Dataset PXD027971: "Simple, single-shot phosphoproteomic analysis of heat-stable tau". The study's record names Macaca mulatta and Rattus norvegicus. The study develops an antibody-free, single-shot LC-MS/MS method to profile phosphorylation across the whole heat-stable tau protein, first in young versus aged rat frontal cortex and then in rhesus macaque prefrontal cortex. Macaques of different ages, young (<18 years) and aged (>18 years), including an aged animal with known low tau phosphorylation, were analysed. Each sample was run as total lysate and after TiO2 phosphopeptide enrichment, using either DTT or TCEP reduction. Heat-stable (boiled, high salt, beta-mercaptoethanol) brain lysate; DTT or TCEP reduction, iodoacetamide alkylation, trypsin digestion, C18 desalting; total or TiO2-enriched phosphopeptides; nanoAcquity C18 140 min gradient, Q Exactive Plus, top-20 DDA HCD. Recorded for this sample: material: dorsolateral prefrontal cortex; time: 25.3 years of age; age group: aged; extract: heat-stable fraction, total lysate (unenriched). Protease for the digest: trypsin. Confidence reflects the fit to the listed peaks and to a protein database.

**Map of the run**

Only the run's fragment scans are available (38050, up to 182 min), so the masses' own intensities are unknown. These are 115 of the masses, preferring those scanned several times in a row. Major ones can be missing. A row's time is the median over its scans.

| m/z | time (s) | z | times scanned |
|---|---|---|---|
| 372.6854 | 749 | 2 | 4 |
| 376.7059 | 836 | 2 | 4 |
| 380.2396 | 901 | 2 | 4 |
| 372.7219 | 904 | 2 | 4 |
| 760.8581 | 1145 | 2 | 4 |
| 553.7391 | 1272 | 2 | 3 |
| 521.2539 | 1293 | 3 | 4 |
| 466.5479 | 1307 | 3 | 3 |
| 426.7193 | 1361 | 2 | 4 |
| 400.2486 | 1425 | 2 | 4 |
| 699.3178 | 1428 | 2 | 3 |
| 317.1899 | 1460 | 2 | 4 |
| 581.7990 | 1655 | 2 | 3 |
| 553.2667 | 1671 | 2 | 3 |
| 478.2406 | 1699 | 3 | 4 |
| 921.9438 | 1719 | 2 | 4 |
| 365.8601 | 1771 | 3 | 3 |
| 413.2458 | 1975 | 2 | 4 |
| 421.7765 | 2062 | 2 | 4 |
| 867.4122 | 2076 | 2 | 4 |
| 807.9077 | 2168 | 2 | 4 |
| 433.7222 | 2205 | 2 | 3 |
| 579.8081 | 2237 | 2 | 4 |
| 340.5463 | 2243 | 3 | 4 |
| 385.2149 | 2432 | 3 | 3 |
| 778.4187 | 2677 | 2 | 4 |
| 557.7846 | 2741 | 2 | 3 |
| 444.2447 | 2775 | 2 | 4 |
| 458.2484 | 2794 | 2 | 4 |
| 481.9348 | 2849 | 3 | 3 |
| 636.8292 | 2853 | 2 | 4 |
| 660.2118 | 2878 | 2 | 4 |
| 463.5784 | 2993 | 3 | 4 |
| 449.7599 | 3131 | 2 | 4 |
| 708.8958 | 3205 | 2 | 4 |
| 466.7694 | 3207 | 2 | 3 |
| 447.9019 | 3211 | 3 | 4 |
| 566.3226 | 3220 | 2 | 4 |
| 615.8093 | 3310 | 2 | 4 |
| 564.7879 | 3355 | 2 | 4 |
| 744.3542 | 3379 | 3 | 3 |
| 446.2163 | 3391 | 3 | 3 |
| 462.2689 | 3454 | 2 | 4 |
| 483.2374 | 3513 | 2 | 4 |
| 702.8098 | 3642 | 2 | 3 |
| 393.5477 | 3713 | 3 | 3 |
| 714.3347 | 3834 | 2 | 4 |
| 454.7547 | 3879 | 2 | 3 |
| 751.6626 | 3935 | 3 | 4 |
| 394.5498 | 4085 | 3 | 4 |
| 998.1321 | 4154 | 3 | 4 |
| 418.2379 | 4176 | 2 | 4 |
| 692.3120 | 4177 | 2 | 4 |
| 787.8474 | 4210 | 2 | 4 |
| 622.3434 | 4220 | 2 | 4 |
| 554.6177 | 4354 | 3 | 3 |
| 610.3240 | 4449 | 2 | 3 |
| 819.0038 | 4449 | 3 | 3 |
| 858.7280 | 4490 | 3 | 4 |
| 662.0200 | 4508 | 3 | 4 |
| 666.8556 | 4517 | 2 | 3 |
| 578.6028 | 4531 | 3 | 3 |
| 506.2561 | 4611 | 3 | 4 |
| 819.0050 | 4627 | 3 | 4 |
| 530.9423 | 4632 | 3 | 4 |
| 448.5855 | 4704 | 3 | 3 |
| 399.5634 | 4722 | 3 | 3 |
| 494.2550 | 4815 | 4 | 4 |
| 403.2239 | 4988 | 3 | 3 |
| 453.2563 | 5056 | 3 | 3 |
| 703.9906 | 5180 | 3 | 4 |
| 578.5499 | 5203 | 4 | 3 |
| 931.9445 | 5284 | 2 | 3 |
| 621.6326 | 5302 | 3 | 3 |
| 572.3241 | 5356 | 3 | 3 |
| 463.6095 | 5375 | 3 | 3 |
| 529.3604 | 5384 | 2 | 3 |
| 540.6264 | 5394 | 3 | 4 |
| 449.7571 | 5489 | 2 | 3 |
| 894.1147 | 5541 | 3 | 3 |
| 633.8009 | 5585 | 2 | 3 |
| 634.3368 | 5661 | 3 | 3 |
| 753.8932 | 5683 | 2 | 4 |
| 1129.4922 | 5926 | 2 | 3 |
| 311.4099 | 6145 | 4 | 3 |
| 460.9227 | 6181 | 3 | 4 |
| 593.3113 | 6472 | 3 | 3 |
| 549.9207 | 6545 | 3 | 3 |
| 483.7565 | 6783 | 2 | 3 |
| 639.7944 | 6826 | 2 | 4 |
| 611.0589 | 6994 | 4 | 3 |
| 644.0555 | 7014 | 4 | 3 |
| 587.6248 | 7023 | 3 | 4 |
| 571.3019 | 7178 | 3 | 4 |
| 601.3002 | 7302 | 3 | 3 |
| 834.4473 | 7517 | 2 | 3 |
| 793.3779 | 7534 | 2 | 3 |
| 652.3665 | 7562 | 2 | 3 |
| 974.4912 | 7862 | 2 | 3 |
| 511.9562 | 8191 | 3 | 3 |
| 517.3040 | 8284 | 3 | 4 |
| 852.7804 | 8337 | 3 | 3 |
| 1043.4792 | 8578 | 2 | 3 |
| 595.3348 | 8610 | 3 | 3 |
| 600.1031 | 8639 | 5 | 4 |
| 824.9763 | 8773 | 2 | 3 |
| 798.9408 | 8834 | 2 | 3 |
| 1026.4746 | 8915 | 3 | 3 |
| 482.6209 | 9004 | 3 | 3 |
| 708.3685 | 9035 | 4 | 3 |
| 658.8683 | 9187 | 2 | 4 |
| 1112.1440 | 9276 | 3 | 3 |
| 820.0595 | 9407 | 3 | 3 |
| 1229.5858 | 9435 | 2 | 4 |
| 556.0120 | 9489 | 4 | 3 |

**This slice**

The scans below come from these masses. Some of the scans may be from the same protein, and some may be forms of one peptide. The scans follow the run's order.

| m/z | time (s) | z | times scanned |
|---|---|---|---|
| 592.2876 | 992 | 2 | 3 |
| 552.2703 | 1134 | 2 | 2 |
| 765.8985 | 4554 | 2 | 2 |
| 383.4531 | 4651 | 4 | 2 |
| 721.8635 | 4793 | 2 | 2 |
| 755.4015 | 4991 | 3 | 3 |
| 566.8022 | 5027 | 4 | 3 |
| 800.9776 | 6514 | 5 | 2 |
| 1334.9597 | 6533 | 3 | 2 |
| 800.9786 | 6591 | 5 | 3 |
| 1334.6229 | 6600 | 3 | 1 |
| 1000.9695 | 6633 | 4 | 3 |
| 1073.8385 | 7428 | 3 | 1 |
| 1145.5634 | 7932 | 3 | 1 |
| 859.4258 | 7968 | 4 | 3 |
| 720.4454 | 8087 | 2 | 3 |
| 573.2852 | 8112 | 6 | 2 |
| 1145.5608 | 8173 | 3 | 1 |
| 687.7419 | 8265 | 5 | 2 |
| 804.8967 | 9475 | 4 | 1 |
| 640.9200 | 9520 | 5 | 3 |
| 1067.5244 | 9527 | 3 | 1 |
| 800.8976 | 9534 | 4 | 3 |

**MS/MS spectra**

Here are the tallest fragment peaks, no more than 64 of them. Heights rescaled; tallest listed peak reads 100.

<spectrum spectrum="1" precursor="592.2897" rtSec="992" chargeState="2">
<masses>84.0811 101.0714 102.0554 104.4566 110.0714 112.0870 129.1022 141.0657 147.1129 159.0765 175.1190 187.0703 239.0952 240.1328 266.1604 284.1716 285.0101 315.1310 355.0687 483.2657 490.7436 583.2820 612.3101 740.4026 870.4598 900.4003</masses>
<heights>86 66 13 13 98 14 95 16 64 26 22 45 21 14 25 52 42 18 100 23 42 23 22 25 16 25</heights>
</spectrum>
Likeliest peptide: GEQEKEAQHK 99%
Source protein: Microtubule-associated protein (EGK_04746, G7N8T0)
Fragment annotation:
immonium H	110.07
y1-H2O	129.10
immonium K-NH3	84.08
immonium Q	101.07
y1	147.11
y2	284.17
b2	187.07
y8-NH3 2+	490.74
a2	159.08
b8	900.40
y6	740.40
y2-H2O	266.16
precursor-H2O 2+	583.28
y4	483.27
y5	612.31
b3	315.13
immonium E	102.06

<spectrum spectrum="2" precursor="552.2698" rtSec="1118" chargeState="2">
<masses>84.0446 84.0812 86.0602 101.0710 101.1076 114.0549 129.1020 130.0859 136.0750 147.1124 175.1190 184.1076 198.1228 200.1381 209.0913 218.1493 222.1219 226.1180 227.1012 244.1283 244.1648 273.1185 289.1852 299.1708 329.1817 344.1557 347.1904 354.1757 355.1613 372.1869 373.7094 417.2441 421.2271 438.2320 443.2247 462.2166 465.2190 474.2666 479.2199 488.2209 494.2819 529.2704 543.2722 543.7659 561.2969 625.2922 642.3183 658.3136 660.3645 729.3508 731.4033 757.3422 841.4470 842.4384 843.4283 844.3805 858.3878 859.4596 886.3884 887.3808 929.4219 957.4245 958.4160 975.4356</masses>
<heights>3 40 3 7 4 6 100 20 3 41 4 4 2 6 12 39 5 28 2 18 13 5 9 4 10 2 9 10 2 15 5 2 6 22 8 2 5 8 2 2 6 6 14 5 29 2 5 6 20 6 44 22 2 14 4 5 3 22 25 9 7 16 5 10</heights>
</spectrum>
Likeliest peptide: [+42.0106]-ADERKDEAK 99%
Source protein: Microtubule-associated protein (EGK_04746, G7N8T0)
Fragment annotation:
y1-H2O	129.10
y1	147.11
immonium K-NH3	84.08
y2	218.15
b7	886.39
b6	757.34
y7 2+	438.23
y1-NH3	130.09
b8	957.42
y3-H2O	329.18
y3	347.19
b1	114.05
y2-H2O	200.14
a6	729.35
DERK internal	529.27
b5	642.32
y6 2+	373.71
immonium K	101.11
immonium E-H2O	84.04
a7	858.39
a1	86.06
y4	462.22
b8 2+	479.22
b5-NH3	625.29
Probable second peptide in the scan: DKQAVSGQAAK (2+, m/z 551.80): b2 244.13, y3 289.19, b3 372.19, y4 417.24, b4 443.22, y5 474.27, y6 561.30, y7 660.36, y8 731.40, y9 859.46

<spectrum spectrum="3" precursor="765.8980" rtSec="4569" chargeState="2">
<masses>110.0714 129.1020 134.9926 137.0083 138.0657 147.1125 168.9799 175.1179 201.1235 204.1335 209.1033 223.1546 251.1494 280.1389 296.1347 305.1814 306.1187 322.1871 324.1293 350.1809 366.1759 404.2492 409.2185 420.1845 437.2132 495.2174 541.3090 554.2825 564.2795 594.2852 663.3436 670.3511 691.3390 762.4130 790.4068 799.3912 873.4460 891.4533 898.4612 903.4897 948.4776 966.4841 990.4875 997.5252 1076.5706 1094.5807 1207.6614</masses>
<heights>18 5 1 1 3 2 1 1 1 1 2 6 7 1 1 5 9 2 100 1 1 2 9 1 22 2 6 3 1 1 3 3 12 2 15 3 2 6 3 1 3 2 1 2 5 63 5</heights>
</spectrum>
Likeliest peptide: DAHIPVVEEHVTGK 99%
Source protein: a variant or close relative of Microtubule-associated protein (EGK_04746, G7N8T0)
Fragment annotation:
b3	324.13
y10	1094.58
b4	437.21
immonium H	110.07
PVVEEH internal	691.34
a4	409.22
b3-H2O	306.12
HI internal	251.15
HI-CO internal	223.15
y5	541.31
y3	305.18
y10-H2O	1076.57
y11	1207.66
y1-H2O	129.10
y6	670.35
PVVEE internal	554.28
y8	898.46
y7	799.39
y1	147.11
y4	404.25
AH internal	209.10
AHI internal	322.19
VEEH internal	495.22
y9	997.53
b9	990.49
y2	204.13
a3	296.13
b10 2+	564.28
VT internal	201.12
EHV internal	366.18

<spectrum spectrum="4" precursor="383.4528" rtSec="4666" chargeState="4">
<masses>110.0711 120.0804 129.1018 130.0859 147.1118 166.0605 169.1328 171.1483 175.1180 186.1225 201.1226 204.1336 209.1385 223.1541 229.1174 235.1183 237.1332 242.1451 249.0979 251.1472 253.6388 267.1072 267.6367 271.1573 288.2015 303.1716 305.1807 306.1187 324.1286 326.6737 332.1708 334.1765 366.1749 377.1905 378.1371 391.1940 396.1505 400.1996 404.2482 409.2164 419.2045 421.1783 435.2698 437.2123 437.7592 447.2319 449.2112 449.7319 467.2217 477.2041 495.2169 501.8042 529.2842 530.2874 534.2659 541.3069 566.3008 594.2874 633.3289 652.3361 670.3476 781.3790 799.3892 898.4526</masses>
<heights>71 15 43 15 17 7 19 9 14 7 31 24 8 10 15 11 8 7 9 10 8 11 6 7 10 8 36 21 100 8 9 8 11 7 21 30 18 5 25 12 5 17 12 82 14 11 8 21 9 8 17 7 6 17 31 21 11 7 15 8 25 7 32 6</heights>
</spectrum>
Same neutral mass as scan 3, at another charge, but 2 min later. Shared peaks include that scan's y1, y2, y3, y4, y5, y6, y7 and y8.
Likeliest peptide: DAHIPVVEEHVTGK 99%
Source protein: a variant or close relative of Microtubule-associated protein (EGK_04746, G7N8T0)
Fragment annotation:
b3	324.13
b4	437.21
immonium H	110.07
y1-H2O	129.10
y3	305.18
y7	799.39
b5	534.27
VT internal	201.12
y7-H2O 2+	391.19
y4	404.25
y6	670.35
y2	204.13
y8 2+	449.73
b3-H2O	306.12
EEH-H2O internal	378.14
y5	541.31
EEH internal	396.15
VEEH internal	495.22
y1	147.11
y1-NH3	130.09
b6	633.33
VE internal	229.12
a4	409.22
EHV internal	366.17
EH internal	267.11
HI internal	251.15
HI-CO internal	223.15
EHVT internal	467.22
EH-H2O internal	249.10
HV-CO internal	209.14
y6-H2O 2+	326.67
y6-H2O	652.34
HV internal	237.13
y7-H2O	781.38
y5 2+	271.16
y2-H2O	186.12
b5 2+	267.64
y8	898.45
y7 2+	400.20
b4-H2O	419.20

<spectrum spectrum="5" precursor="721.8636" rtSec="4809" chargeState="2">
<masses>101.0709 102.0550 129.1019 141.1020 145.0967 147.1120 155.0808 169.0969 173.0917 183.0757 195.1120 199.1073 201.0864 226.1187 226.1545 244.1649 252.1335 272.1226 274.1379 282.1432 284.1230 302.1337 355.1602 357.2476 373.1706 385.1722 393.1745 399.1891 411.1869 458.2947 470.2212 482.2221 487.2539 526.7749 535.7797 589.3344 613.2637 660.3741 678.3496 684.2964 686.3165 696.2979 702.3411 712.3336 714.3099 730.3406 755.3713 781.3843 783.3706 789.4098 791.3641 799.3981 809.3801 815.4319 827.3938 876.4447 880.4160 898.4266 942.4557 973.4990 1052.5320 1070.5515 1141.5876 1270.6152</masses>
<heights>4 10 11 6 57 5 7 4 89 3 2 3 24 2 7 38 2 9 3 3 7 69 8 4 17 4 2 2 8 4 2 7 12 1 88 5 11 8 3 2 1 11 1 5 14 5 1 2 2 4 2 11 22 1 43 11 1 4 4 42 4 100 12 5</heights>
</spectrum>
Likeliest peptide: TAEAPPSEAMTLPK 99%
Source protein: a variant or close relative of Microtubule-associated protein (EGK_04746, G7N8T0)
Fragment annotation:
y10	1070.55
b2	173.09
y10 2+	535.78
b3	302.13
a2	145.10
y9	973.50
y2	244.16
AE internal	201.09
b4	373.17
y11	1141.59
y9 2+	487.25
y8	876.44
y1-H2O	129.10
PPSEAM internal	613.26
immonium E	102.06
AEA internal	272.12
b4-H2O	355.16
y6	660.37
PPSE internal	411.19
b3-H2O	284.12
y2-H2O	226.15
b2-H2O	155.08
PPSEA internal	482.22
AP-CO internal	141.10
y5	589.33
y1	147.11
y7	789.41
y3	357.25
AP internal	169.10
y10-H2O	1052.53
y4	458.29
PSEA internal	385.17
AE-H2O internal	183.08
PPS internal	282.14
a3	274.14
b5	470.22
PP internal	195.11
y10-H2O 2+	526.77

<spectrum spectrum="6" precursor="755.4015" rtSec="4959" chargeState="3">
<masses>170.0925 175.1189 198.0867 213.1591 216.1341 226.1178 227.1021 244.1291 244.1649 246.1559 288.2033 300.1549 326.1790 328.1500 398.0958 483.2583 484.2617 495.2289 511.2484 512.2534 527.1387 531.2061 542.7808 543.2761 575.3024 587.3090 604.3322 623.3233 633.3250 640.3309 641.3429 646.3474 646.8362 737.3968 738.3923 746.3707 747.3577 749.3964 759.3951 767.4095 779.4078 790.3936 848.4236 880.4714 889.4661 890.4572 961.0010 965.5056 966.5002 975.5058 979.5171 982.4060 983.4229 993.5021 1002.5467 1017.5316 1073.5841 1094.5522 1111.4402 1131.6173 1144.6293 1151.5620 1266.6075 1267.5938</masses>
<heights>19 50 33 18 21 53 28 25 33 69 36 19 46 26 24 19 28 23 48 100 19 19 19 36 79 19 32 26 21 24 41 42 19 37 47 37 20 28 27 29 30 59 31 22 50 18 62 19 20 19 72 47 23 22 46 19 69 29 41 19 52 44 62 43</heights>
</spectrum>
Likeliest peptide: QSKPGEDLKHAALVSQPETTK 90%
Source protein: Microtubule-associated protein (EGK_04746, G7N8T0)
Fragment annotation:
y5	575.30
y10	1073.58
y18 2+	961.00
y7	790.39
y11	1144.63
y8	889.47
y9	1002.55
b3-H2O	326.18
y12 2+	641.34
b2-H2O	198.09
precursor-H2O 3+	749.40
PET internal	328.15
PGEDLK internal	640.33
b9-H2O iso1	966.50
b11-H2O 2+	587.31
b9-H2O 2+	483.26
b9-H2O	965.51

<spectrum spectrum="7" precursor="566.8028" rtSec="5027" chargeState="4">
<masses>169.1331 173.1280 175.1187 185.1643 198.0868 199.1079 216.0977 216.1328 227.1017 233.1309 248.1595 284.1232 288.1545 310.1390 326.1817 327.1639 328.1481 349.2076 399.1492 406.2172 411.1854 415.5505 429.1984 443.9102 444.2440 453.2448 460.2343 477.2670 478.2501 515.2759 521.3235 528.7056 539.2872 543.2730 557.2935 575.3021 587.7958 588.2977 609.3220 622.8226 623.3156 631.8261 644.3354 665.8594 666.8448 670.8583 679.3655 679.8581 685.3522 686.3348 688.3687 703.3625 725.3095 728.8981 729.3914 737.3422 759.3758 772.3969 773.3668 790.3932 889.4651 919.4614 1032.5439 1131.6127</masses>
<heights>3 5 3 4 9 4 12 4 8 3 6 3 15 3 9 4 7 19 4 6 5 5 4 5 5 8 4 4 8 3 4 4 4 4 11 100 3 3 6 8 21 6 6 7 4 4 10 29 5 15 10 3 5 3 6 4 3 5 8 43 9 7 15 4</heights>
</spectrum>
The same neutral mass as scan 6, at another charge. The peaks in common include scan 6's y5, y7 and y8.
Likeliest peptide: QSKPGEDLKHAALVSQPETTK 90%
Source protein: Microtubule-associated protein (EGK_04746, G7N8T0)
Fragment annotation:
y5	575.30
y7	790.39
b13-NH3 2+	679.86
b12-NH3 2+	623.32
y3	349.21
y6-NH3	686.33
y5 2+	288.15
b2	216.10
y5-H2O	557.29
b13-H2O 2+	679.37
b13 2+	688.37
b3-H2O	326.18
y8	889.47
b2-H2O	198.09
y7-NH3	773.37
y4	478.25
PE internal	227.10
b12-H2O 2+	622.82
PET internal	328.15
b14-NH3 2+	729.39
y2	248.16
b12 2+	631.83
b7-NH3	725.31
y6-H2O	685.35
y4-H2O	460.23
PE-CO internal	199.11
PETT internal	429.20
SK internal	216.13
b3-NH3	327.16
PGED internal	399.15
y6	703.36
PET-H2O internal	310.14
b14-H2O 2+	728.90
PGE internal	284.12
b11-NH3 2+ iso1	588.30
b11-NH3 2+	587.80

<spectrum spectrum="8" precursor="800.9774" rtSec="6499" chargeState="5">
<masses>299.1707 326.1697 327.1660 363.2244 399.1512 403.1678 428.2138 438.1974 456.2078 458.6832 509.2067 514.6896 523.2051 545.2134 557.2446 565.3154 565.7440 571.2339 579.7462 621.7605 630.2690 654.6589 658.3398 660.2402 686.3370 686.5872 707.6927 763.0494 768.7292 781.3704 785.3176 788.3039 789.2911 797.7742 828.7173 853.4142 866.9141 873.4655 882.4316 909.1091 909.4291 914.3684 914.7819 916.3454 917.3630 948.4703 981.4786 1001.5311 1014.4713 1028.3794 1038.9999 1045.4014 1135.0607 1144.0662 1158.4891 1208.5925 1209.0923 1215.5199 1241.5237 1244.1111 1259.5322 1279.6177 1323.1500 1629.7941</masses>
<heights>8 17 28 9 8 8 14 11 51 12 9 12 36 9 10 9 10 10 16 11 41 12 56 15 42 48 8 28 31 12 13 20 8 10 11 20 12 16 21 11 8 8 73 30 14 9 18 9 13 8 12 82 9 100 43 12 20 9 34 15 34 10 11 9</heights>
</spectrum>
Likeliest peptide: MEFHDQQELTPSAAEPLDTKEEESEKQSKPGEDLK 99%
Source protein: Microtubule-associated protein (EGK_04746, G7N8T0)
Fragment annotation:
y20 2+	1144.07
b8	1045.40
y25 3+	914.78
y6	658.34
PSAAE internal	456.21
b9	1158.49
b10 2+	630.27
b8 2+	523.21
b10	1259.53
b10-H2O	1241.52
PSAA internal	327.17
y20 3+	763.05
y24 3+	882.43
b6	788.30
y21 2+ iso1	1209.09
y23 3+	853.41
y17 2+	981.48
PLD internal	326.17
y8	873.47
b9 2+	579.75
b5	660.24
y22 2+	1244.11
b8-NH3 2+	514.69
y17 3+	654.66
y15 2+	866.91
y21 2+	1208.59
b7 2+	458.68
y18 2+	1039.00
b10-NH3 2+	621.76
y24 2+	1323.15
y23 2+	1279.62
b9-NH3 2+	571.23
y9	1001.53
HDQQ internal	509.21
b4	545.21
y10 2+	565.32
y20-H2O 2+	1135.06
y26 3+	948.47
PGED internal	399.15
b8-NH3	1028.38

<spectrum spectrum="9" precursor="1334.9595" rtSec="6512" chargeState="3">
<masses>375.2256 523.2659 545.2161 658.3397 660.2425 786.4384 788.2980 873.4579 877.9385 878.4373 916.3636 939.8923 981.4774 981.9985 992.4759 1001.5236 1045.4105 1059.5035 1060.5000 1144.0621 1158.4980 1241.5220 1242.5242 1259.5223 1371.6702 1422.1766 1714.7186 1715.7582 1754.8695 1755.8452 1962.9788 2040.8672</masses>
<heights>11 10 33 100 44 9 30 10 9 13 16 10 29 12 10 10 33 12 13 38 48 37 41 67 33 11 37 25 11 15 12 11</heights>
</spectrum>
Likeliest peptide: MEFHDQQELTPSAAEPLDTKEEESEKQSKPGEDLK selected as M+2 90%
Source protein: Microtubule-associated protein (EGK_04746, G7N8T0)
Fragment annotation:
y6	658.34
b10	1259.52
b9	1158.50
b5	660.24
b10-NH3	1242.52
y20 2+	1144.06
b10-H2O	1241.52
b15	1714.72
b8	1045.41
y25 2+	1371.67
b4	545.22
b6	788.30
y17 2+	981.48
b7	916.36
y26 2+	1422.18
y3	375.23
y9	1001.52
y8	873.46
y7	786.44

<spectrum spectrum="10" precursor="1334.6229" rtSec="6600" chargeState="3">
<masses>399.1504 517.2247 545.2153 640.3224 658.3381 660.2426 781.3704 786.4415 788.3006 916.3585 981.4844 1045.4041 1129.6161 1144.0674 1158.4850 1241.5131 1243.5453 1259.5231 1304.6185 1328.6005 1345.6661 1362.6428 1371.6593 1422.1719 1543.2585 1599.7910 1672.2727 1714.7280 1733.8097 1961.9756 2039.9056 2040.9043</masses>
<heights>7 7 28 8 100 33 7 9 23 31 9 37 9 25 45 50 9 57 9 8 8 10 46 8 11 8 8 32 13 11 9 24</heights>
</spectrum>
Likeliest peptide: MEFHDQQELTPSAAEPLDTKEEESEKQSKPGEDLK selected as M+1 90%
Source protein: Microtubule-associated protein (EGK_04746, G7N8T0)
Fragment annotation:
y6	658.34
b10	1259.52
b10-H2O	1241.51
y25 2+	1371.66
b9	1158.49
b8	1045.40
b5	660.24
b15	1714.73
b7	916.36
b4	545.22
y20 2+	1144.07
b18 iso1	2040.90
b6	788.30
y28 2+	1543.26
y17	1961.98
y25-H2O 2+	1362.64
b18	2039.91
y17 2+	981.48
y7	786.44
y10	1129.62
b29 2+	1672.27
y26 2+	1422.17
y6-H2O	640.32
b23 2+	1328.60
PGED internal	399.15
a4	517.22

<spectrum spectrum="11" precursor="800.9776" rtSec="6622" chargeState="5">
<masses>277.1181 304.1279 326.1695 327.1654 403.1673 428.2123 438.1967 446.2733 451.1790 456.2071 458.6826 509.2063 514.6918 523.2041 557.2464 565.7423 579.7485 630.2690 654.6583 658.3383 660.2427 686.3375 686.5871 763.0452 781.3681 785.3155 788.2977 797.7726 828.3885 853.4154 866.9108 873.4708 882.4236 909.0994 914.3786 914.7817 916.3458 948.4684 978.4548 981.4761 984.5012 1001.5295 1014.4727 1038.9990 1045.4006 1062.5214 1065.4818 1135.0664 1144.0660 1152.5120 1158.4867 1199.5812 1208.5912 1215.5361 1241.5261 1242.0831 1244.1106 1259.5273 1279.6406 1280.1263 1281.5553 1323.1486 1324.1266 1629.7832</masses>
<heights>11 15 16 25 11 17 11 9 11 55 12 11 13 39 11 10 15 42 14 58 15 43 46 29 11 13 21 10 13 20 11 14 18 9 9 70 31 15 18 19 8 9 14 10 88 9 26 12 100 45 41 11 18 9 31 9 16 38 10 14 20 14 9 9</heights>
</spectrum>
Same precursor as scan 8, but 2 min later. Shared peaks include scan 8's y21 2+, y22 2+, y23 2+, y23 3+, y24 2+, y24 3+, y25 3+ and y26 3+.
Likeliest peptide: MEFHDQQELTPSAAEPLDTKEEESEKQSKPGEDLK 99%
Source protein: Microtubule-associated protein (EGK_04746, G7N8T0)
Fragment annotation:
y20 2+	1144.07
b8	1045.40
y25 3+	914.78
y6	658.34
PSAAE internal	456.21
b10 2+	630.27
b9	1158.49
b8 2+	523.20
b10	1259.53
b10-H2O	1241.53
b7	916.35
y20 3+	763.05
PSAA internal	327.17
b6	788.30
y23 3+	853.42
y17 2+	981.48
y24 3+	882.42
y21 2+	1208.59
PLD internal	326.17
y22 2+	1244.11
b9 2+	579.75
b5	660.24
y26 3+	948.47
y17 3+	654.66
y8	873.47
y24 2+	1323.15
b8-NH3 2+	514.69
b7 2+	458.68
y20-H2O 2+	1135.07
y15 2+	866.91
EF internal	277.12
HDQQ internal	509.21
y21-H2O 2+	1199.58
y23 2+	1279.64
y18 2+	1039.00
y9	1001.53
y9-NH3	984.50

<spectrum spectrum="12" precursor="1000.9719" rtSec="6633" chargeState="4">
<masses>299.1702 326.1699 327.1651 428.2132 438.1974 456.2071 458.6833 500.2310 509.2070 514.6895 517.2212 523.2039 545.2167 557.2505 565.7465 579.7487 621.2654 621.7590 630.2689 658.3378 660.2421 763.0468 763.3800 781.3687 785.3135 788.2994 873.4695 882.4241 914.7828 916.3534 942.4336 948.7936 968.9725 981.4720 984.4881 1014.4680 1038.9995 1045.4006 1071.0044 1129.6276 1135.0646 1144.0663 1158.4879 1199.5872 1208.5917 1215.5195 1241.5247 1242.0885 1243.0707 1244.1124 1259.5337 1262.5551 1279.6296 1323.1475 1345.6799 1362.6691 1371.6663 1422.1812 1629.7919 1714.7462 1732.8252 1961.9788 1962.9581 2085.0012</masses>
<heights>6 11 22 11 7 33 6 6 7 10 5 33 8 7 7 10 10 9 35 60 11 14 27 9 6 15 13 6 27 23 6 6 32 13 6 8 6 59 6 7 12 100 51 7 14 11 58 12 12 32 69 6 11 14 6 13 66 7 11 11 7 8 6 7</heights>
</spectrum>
The same neutral mass as scan 11, in a different charge state and at about the same time. Shared peaks include that scan's y20 2+, y20 3+, y21 2+, y22 2+, y23 2+, y24 2+, y24 3+ and y25 3+.
Likeliest peptide: MEFHDQQELTPSAAEPLDTKEEESEKQSKPGEDLK 99%
Source protein: Microtubule-associated protein (EGK_04746, G7N8T0)
Fragment annotation:
y20 2+	1144.07
b10	1259.53
y25 2+	1371.67
y6	658.34
b8	1045.40
b10-H2O	1241.52
b9	1158.49
b10 2+	630.27
PSAAE internal	456.21
b8 2+	523.20
y22 2+	1244.11
y20 3+ iso1	763.38
y25 3+	914.78
b7	916.35
PSAA internal	327.17
b6	788.30
y21 2+	1208.59
y20 3+	763.05
y24 2+	1323.15
y25-H2O 2+	1362.67
y17 2+	981.47
y8	873.47
y20-H2O 2+	1135.06
PLD internal	326.17
b15	1714.75
y23 2+	1279.63
b5	660.24
b10-H2O 2+	621.27
b9 2+	579.75
b8-NH3 2+	514.69
b10-NH3 2+	621.76
y17	1961.98
b4	545.22
y10	1129.63
y26 2+	1422.18
HDQQ internal	509.21
y21-H2O 2+	1199.59
y15	1732.83
y24 3+	882.42
y9-NH3	984.49
y18 2+	1039.00
b7 2+	458.68
y12	1345.68
a4	517.22

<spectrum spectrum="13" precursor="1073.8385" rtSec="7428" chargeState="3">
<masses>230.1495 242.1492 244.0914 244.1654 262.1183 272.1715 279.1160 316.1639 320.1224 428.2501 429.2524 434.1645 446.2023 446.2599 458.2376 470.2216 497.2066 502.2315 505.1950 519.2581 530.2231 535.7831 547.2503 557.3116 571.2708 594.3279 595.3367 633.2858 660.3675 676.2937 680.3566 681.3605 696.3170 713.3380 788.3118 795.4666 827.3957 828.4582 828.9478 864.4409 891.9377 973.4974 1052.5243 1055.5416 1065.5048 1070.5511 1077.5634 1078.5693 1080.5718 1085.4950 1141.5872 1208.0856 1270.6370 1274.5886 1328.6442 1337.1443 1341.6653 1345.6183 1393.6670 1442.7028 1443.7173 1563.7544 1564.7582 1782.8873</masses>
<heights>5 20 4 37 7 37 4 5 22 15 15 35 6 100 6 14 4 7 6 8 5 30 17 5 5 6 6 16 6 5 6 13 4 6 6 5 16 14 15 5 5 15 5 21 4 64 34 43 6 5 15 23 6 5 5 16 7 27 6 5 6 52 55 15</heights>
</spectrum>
Compared with scan 5, the neutral mass is about 1776.78 Da heavier. Recurring here: scan 5's y2, y6, y9, y10, y10 2+ and y11.
Likeliest peptide: DGFNIEEPYEDKPDKTAEAPPSEAMTLPK 99%
Source protein: a variant or close relative of Microtubule-associated protein (EGK_04746, G7N8T0)
Fragment annotation:
y10	1070.55
y2	244.17
b4	434.16
y10 2+	535.78
y22 2+	1208.09
b3	320.12
b5	547.25
PYEDK internal	633.29
y24 2+	1337.14
y9	973.50
y17	1782.89
y11	1141.59
EDKP internal	470.22
y13	1341.67
y25 2+	1393.67
y14-NH3 2+	713.34
y14 iso1	1443.72
y6	660.37
y12	1270.64
b7-NH3	788.31
y17 2+	891.94
b5-NH3	530.22
y14	1442.70
b6	676.29
y10-H2O	1052.52

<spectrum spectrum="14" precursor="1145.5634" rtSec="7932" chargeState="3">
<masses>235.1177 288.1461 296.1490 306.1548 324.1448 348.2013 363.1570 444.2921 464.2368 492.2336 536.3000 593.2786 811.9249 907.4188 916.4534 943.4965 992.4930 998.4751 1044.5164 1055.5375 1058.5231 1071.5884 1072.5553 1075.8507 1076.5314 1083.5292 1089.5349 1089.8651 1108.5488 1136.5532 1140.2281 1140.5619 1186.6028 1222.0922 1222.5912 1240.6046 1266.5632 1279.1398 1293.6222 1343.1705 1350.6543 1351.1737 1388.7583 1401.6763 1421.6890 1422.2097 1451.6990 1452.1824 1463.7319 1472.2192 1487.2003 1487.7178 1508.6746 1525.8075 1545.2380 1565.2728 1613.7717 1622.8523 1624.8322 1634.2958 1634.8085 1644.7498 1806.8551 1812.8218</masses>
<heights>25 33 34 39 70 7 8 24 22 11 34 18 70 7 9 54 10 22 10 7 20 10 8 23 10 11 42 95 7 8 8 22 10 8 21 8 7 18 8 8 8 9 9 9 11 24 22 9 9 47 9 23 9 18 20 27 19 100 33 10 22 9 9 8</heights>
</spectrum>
Likeliest peptide: APHWTSAQLTEASAHSHPPEIKDQGGAGEGLVR 90%
Source protein: Microtubule-associated protein (EGK_04746, G7N8T0)
Fragment annotation:
y16	1622.85
y31 3+ iso1	1089.87
y16 2+	811.92
HW internal	324.14
y10	943.50
y29 2+	1472.22
y31 3+	1089.53
b3	306.15
HW-CO internal	296.15
b3-H2O	288.15
y30 2+	1565.27
PH internal	235.12
y4	444.29
b29-NH3 2+	1487.72
a4	464.24
b14	1451.70
b11	1222.59
y11	1058.52
b5	593.28
y15	1525.81
y28 2+	1421.69
b4	492.23
y12	1186.60
b10-NH3	1076.53
b9	992.49
y29-NH3 2+	1463.73
b29-H2O 2+	1487.20
b17	1812.82
b12	1293.62
y24 2+	1222.09

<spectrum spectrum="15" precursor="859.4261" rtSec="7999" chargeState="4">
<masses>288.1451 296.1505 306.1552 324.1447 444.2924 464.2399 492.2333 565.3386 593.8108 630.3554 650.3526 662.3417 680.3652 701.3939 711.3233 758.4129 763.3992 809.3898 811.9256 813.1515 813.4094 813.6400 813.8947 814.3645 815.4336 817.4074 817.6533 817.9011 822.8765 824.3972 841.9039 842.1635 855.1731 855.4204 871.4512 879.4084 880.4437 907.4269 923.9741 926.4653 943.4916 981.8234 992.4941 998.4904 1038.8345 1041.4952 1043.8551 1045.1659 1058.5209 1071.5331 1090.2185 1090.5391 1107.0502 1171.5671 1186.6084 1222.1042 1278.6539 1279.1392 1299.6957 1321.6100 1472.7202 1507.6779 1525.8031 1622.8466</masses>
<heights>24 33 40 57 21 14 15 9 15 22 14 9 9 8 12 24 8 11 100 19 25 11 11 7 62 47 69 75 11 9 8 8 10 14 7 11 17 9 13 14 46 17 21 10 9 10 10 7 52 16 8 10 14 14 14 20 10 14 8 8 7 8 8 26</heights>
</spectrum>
Same neutral mass as scan 14, in a different charge state. Shared peaks include scan 14's y4, y10, y11, y12, y15, y16, y16 2+ and y24 2+.
Likeliest peptide: APHWTSAQLTEASAHSHPPEIKDQGGAGEGLVR 99%
Source protein: Microtubule-associated protein (EGK_04746, G7N8T0)
Fragment annotation:
y16 2+	811.93
y31 4+ iso2	817.90
y31 4+ iso1	817.65
y9	815.43
HW internal	324.14
y11	1058.52
y31 4+	817.41
y10	943.49
b3	306.16
HW-CO internal	296.15
y16	1622.85
y8	758.41
b3-H2O	288.15
y6	630.36
b9	992.49
y4	444.29
y24 2+	1222.10
y29 3+	981.82
y21 2+	1071.53
y12 2+	593.81
b4	492.23
y10-NH3	926.47
y13 2+	650.35
y23 2+	1171.57
y22 2+	1107.05
precursor-NH3 4+ iso1	855.42
y12	1186.61
a4	464.24
y18 2+	923.97
b8	879.41
precursor-NH3 4+	855.17
y30 3+	1043.86
y11-NH3	1041.50
y25 2+	1278.65
y7	701.39
y15 2+	763.40
y15	1525.80
y13	1299.70
y17-H2O 2+	871.45

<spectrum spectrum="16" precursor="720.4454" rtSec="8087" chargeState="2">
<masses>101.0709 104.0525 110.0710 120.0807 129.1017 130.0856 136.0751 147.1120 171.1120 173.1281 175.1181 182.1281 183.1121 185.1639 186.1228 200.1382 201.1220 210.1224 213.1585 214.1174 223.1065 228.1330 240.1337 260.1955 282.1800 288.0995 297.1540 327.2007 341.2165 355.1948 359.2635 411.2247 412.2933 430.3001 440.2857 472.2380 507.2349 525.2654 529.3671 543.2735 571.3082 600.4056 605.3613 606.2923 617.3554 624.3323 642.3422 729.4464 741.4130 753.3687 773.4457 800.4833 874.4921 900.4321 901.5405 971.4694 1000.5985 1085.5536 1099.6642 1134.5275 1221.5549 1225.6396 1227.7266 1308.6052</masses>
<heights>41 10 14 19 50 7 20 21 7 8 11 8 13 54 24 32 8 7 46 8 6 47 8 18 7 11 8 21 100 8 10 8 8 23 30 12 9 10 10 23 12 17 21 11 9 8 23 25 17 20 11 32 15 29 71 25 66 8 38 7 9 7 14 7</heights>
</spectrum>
Likeliest peptide: IVQVVTAEAVAVLK 99%
Source protein: Microtubule-associated protein (EGK_04746, G7N8T0)
Fragment annotation:
b3	341.22
y10	1000.60
a2	185.16
y1-H2O	129.10
VQ internal	228.13
b2	213.16
immonium Q	101.07
y11	1099.66
y8	800.48
VQ-CO internal	200.14
b4	440.29
y7	729.45
y4	430.30
y12-H2O 2+	605.36
VQV internal	327.20
y1	147.11
y2	260.20
y6	600.41
y12	1227.73
VT-H2O internal	183.11
y5	529.37
y3	359.26
VT internal	201.12
VT-CO internal	173.13
y1-NH3	130.09
AV internal	171.11

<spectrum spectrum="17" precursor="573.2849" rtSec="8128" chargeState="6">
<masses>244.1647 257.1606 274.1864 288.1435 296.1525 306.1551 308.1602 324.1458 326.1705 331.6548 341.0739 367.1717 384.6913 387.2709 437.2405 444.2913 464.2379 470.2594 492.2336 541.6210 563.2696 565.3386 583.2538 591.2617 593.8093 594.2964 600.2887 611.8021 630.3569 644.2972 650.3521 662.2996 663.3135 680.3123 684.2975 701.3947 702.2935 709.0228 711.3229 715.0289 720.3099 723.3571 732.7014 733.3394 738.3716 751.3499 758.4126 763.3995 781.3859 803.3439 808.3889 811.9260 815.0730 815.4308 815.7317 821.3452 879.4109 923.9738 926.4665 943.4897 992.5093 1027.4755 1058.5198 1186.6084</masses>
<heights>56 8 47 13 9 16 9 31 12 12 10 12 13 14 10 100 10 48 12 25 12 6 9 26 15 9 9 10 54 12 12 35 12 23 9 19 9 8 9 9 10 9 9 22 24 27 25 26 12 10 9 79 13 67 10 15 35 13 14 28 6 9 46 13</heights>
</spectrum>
The same neutral mass as scan 14, at another charge, but 3 min later. Shared peaks include scan 14's b3, b4, y4, y10, y11, y12 and y16 2+.
Likeliest peptide: APHWTSAQLTEASAHSHPPEIKDQGGAGEGLVR 99%
Source protein: Microtubule-associated protein (EGK_04746, G7N8T0)
Fragment annotation:
y4	444.29
y16 2+	811.93
y9	815.43
y6	630.36
y2	274.19
y11	1058.52
b8	879.41
b6-H2O	662.30
HW internal	324.15
y10	943.49
b7	751.35
y15 2+	763.40
y16 3+	541.62
y8	758.41
y22 3+	738.37
b6	680.31
b7-H2O	733.34
y7	701.39
b3	306.16
y12 2+	593.81
y10-NH3	926.47
y3	387.27
y24 3+	815.07
b3-H2O	288.14
y12	1186.61
y18 2+	923.97
y23 3+	781.39
b7-H2O 2+	367.17
y13 2+	650.35
b4	492.23
b6-H2O 2+	331.65
PPEI internal	437.24
a4	464.24
a7	723.36
y2-NH3	257.16

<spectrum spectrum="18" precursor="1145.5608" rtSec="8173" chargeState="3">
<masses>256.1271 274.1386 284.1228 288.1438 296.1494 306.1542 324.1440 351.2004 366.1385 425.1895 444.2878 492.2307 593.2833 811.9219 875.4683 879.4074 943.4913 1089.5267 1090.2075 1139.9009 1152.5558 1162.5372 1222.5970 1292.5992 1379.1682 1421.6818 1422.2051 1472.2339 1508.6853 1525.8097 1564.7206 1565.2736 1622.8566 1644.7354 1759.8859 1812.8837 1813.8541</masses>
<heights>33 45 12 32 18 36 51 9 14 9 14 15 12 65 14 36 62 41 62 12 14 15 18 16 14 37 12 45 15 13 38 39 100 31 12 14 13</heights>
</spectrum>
The same neutral mass as scan 17, at another charge. The peaks in common include that scan's b3, b4, b8, y4, y10 and y16 2+.
Likeliest peptide: APHWTSAQLTEASAHSHPPEIKDQGGAGEGLVR 90%
Source protein: Microtubule-associated protein (EGK_04746, G7N8T0)
Fragment annotation:
y16	1622.86
y16 2+	811.92
y10	943.49
HW internal	324.14
y29 2+	1472.23
y31 3+	1089.53
y30 2+	1565.27
y28 2+	1421.68
b8	879.41
b3	306.15
b3-H2O	288.14
HW-CO internal	296.15
b11	1222.60
b4	492.23
y4	444.29
y15	1525.81
precursor-NH3 3+	1139.90
y17	1759.89
b5	593.28
y7 2+	351.20
HWT internal	425.19

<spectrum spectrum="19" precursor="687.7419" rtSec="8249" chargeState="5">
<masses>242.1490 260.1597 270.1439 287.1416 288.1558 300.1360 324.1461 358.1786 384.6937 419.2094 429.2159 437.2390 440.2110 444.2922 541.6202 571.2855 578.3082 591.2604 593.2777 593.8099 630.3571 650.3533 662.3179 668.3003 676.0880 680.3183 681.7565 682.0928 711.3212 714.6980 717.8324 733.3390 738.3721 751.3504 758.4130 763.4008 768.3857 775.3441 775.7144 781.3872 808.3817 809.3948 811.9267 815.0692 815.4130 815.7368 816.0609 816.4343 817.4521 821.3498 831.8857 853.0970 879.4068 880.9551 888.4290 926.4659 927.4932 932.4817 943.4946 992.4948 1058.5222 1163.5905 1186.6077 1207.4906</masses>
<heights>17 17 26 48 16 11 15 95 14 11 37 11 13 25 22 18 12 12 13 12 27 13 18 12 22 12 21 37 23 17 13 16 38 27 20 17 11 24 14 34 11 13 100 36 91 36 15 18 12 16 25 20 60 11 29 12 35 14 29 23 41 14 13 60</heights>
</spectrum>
The same neutral mass as scan 15, at another charge, but 4 min later. Shared peaks include scan 15's y8, y10, y11, y12, y12 2+, y13 2+, y15 2+ and y16 2+.
Likeliest peptide: APHWTSAQLTEASAHSHPPEIKDQGGAGEGLVR 99%
Source protein: Microtubule-associated protein (EGK_04746, G7N8T0)
Fragment annotation:
y16 2+	811.93
b8	879.41
y11	1058.52
y22 3+	738.37
y24 3+	815.07
y23 3+	781.39
y10	943.49
b7	751.35
y6	630.36
y4	444.29
b9	992.49
y16 3+	541.62
y8	758.41
y15 2+	763.40
y21 3+	714.70
b7-H2O	733.34
b14-NH3 2+	717.83
y13 2+	650.35
b5	593.28
b8 2+	440.21
y12	1186.61
y12 2+	593.81
y10-NH3	926.47
b6	680.32
PPEI internal	437.24

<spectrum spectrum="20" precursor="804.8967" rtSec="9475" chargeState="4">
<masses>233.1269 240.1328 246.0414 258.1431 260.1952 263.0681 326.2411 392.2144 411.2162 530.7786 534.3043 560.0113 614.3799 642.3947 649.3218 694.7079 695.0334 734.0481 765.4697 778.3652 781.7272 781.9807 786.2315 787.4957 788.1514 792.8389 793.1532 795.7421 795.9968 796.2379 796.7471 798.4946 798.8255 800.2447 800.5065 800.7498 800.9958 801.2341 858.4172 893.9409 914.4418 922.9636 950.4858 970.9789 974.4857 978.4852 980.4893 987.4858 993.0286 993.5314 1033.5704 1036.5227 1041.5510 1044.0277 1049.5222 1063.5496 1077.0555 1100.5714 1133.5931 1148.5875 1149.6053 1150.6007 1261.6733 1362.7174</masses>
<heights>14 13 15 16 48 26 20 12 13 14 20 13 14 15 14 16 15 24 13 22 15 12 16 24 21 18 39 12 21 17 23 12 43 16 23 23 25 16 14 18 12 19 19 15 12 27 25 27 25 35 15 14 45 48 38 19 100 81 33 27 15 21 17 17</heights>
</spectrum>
Likeliest peptide: DM[+15.9949]QGTEEEKAPPALFGHTLVASLEDMKQK 90%
Source protein: Microtubule-associated protein (EGK_04746, G7N8T0)
Fragment annotation:
y20 2+	1077.06
y19 2+	1041.55
y9	1049.52
y18 2+ iso1	993.53
y8	978.49
y10	1148.59
b2	263.07
y18 2+	993.03
y6	778.37
y4	534.30
y11	1261.67
y12	1362.72
y2-NH3	258.14
y19 3+	694.71
y5	649.32

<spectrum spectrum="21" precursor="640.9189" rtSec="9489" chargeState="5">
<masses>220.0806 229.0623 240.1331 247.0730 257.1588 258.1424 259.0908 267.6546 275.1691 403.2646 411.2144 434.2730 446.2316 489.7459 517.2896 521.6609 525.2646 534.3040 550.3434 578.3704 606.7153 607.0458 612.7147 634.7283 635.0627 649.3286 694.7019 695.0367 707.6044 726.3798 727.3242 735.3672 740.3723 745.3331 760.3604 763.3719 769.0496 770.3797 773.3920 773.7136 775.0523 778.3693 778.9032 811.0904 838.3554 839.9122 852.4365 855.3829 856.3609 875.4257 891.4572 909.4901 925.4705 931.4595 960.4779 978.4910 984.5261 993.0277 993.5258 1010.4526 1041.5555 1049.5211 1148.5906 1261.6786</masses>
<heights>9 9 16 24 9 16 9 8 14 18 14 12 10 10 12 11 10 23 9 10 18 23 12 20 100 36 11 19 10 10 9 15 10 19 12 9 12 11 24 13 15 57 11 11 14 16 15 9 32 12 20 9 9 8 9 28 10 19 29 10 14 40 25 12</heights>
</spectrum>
Compared with scan 20, the neutral mass is about 16.00 Da lighter. Recurring here: scan 20's y6, y8, y9, y10, y11, y18 2+, y19 2+ and y19 3+. Moved by the same mass: that scan's b2 to 247.07.
Likeliest peptide: DMQGTEEEKAPPALFGHTLVASLEDMKQK 99%
Source protein: Microtubule-associated protein (EGK_04746, G7N8T0)
Fragment annotation:
y6	778.37
y9	1049.52
y5	649.33
y18 2+ iso1	993.53
y8	978.49
y10	1148.59
b2	247.07
y4	534.30
y7	891.46
y19 3+ iso1	695.04
y18 2+	993.03
y3	403.26
y2-NH3	258.14
y15 2+	852.44
y19 2+	1041.56
y2	275.17
y11	1261.68
y6-H2O	760.36
y19 3+	694.70
y14 2+	778.90
y7 2+	446.23
y9 2+	525.26
y8 2+	489.75
y8-H2O	960.48
y2-H2O	257.16
b2-H2O	229.06
EE internal	259.09
y4 2+	267.65

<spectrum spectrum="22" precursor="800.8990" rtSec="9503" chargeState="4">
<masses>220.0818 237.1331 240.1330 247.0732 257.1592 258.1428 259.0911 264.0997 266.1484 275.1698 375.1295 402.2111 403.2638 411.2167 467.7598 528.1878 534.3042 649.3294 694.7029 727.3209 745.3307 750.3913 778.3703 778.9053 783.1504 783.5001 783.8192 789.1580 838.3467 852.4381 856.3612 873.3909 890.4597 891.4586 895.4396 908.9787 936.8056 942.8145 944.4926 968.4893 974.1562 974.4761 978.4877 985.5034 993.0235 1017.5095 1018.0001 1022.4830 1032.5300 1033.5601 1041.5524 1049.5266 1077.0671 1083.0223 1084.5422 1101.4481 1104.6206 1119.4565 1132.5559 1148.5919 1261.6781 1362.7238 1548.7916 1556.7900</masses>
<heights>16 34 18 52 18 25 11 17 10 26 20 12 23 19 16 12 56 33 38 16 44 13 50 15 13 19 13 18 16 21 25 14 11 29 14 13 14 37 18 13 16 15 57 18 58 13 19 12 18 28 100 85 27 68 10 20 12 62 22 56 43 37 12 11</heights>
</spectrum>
The same neutral mass as scan 21, in a different charge state and at about the same time. The peaks in common include that scan's y9, y10, y11, y14 2+, y15 2+, y18 2+, y19 2+ and y19 3+.
Likeliest peptide: DMQGTEEEKAPPALFGHTLVASLEDMKQK 99%
Source protein: Microtubule-associated protein (EGK_04746, G7N8T0)
Fragment annotation:
y19 2+	1041.55
y9	1049.53
b10	1119.46
y18 2+	993.02
y8	978.49
y10	1148.59
y4	534.30
b2	247.07
y6	778.37
y11	1261.68
y19 3+	694.70
y12	1362.72
y26 3+	942.81
y5	649.33
y7	891.46
y20 2+	1077.07
y2	275.17
y2-NH3	258.14
y3	403.26
y15 2+	852.44
b10-H2O	1101.45
b3	375.13
y17 2+	944.49
y27 3+	985.50
y2-H2O	257.16
y14 2+	778.91
y16 2+	908.98
y13 2+	750.39
EE internal	259.09
y14	1556.79
APP internal	266.15

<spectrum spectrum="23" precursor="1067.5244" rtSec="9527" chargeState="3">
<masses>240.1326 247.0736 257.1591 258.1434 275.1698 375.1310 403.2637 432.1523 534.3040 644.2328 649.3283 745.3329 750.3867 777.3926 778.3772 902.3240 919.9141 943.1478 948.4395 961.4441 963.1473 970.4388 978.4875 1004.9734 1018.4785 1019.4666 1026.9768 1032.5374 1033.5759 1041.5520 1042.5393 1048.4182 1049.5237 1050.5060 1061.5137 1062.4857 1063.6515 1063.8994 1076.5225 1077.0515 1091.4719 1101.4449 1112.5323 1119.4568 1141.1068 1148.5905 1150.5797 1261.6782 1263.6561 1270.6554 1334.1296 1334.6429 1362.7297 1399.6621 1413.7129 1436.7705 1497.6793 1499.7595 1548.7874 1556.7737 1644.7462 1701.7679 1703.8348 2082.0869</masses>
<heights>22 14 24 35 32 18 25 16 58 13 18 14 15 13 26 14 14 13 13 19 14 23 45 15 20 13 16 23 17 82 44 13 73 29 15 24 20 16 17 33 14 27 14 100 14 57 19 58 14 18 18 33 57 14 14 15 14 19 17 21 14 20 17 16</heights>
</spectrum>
Same neutral mass as scan 21, in a different charge state. Recurring here: scan 21's y4, y5, y6, y8, y9, y10, y11 and y19 2+.
Likeliest peptide: DMQGTEEEKAPPALFGHTLVASLEDMKQK 99%
Source protein: Microtubule-associated protein (EGK_04746, G7N8T0)
Fragment annotation:
b10	1119.46
y19 2+	1041.55
y9	1049.52
y4	534.30
y11	1261.68
y10	1148.59
y12	1362.73
y8	978.49
y2-NH3	258.14
b25 2+ iso1	1334.64
y2	275.17
b10-H2O	1101.44
y6	778.38
y3	403.26
y2-H2O	257.16
b18 2+	970.44
y19-H2O 2+	1032.54
b16	1701.77
b19-NH3 2+	1018.48
b18-H2O 2+	961.44
b25 2+	1334.13
y5	649.33
b3	375.13
b20 2+	1076.52
b4	432.15
b19 2+	1026.98
y19	2082.09
y13 2+	750.39
precursor-H2O 3+	1061.51
b15	1644.75
b2	247.07
b17 2+	919.91
b14	1497.68
y26 2+	1413.71
b8-H2O	902.32
y21 2+	1141.11
b6-H2O	644.23
b9	1048.42

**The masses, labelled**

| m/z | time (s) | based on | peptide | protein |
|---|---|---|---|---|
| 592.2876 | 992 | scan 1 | GEQEKEAQHK | Microtubule-associated protein (G7N8T0) |
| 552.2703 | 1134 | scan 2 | [+42.0106]-ADERKDEAK | Microtubule-associated protein (G7N8T0) |
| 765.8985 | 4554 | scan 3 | DAHIPVVEEHVTGK | a variant or close relative of Microtubule-associated protein (G7N8T0) |
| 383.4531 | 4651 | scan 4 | DAHIPVVEEHVTGK | a variant or close relative of Microtubule-associated protein (G7N8T0) |
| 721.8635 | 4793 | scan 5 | TAEAPPSEAMTLPK | a variant or close relative of Microtubule-associated protein (G7N8T0) |
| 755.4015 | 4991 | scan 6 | QSKPGEDLKHAALVSQPETTK | Microtubule-associated protein (G7N8T0) |
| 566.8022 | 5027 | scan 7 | QSKPGEDLKHAALVSQPETTK | Microtubule-associated protein (G7N8T0) |
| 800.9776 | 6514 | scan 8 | MEFHDQQELTPSAAEPLDTKEEESEKQSKPGEDLK | Microtubule-associated protein (G7N8T0) |
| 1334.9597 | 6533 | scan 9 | MEFHDQQELTPSAAEPLDTKEEESEKQSKPGEDLK selected as M+2 | Microtubule-associated protein (G7N8T0) |
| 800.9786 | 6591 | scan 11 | MEFHDQQELTPSAAEPLDTKEEESEKQSKPGEDLK | Microtubule-associated protein (G7N8T0) |
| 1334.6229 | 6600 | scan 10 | MEFHDQQELTPSAAEPLDTKEEESEKQSKPGEDLK selected as M+1 | Microtubule-associated protein (G7N8T0) |
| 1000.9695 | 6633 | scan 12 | MEFHDQQELTPSAAEPLDTKEEESEKQSKPGEDLK | Microtubule-associated protein (G7N8T0) |
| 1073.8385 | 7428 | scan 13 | DGFNIEEPYEDKPDKTAEAPPSEAMTLPK | a variant or close relative of Microtubule-associated protein (G7N8T0) |
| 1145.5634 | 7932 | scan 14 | APHWTSAQLTEASAHSHPPEIKDQGGAGEGLVR | Microtubule-associated protein (G7N8T0) |
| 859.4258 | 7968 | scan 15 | APHWTSAQLTEASAHSHPPEIKDQGGAGEGLVR | Microtubule-associated protein (G7N8T0) |
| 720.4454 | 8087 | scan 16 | IVQVVTAEAVAVLK | Microtubule-associated protein (G7N8T0) |
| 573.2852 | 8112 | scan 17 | APHWTSAQLTEASAHSHPPEIKDQGGAGEGLVR | Microtubule-associated protein (G7N8T0) |
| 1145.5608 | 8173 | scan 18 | APHWTSAQLTEASAHSHPPEIKDQGGAGEGLVR | Microtubule-associated protein (G7N8T0) |
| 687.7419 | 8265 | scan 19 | APHWTSAQLTEASAHSHPPEIKDQGGAGEGLVR | Microtubule-associated protein (G7N8T0) |
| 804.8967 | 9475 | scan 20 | DM[+15.9949]QGTEEEKAPPALFGHTLVASLEDMKQK | Microtubule-associated protein (G7N8T0) |
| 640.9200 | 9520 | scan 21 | DMQGTEEEKAPPALFGHTLVASLEDMKQK | Microtubule-associated protein (G7N8T0) |
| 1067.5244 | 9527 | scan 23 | DMQGTEEEKAPPALFGHTLVASLEDMKQK | Microtubule-associated protein (G7N8T0) |
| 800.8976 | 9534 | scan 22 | DMQGTEEEKAPPALFGHTLVASLEDMKQK | Microtubule-associated protein (G7N8T0) |

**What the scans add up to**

- Scans 1, 2, 3, 4, 5, 6, 7, 8, 9, 10, 11, 12, 13, 14, 15, 16, 17, 18, 19, 20, 21, 22 and 23: 10 peptides of Microtubule-associated protein (EGK_04746, G7N8T0) or of its close relatives.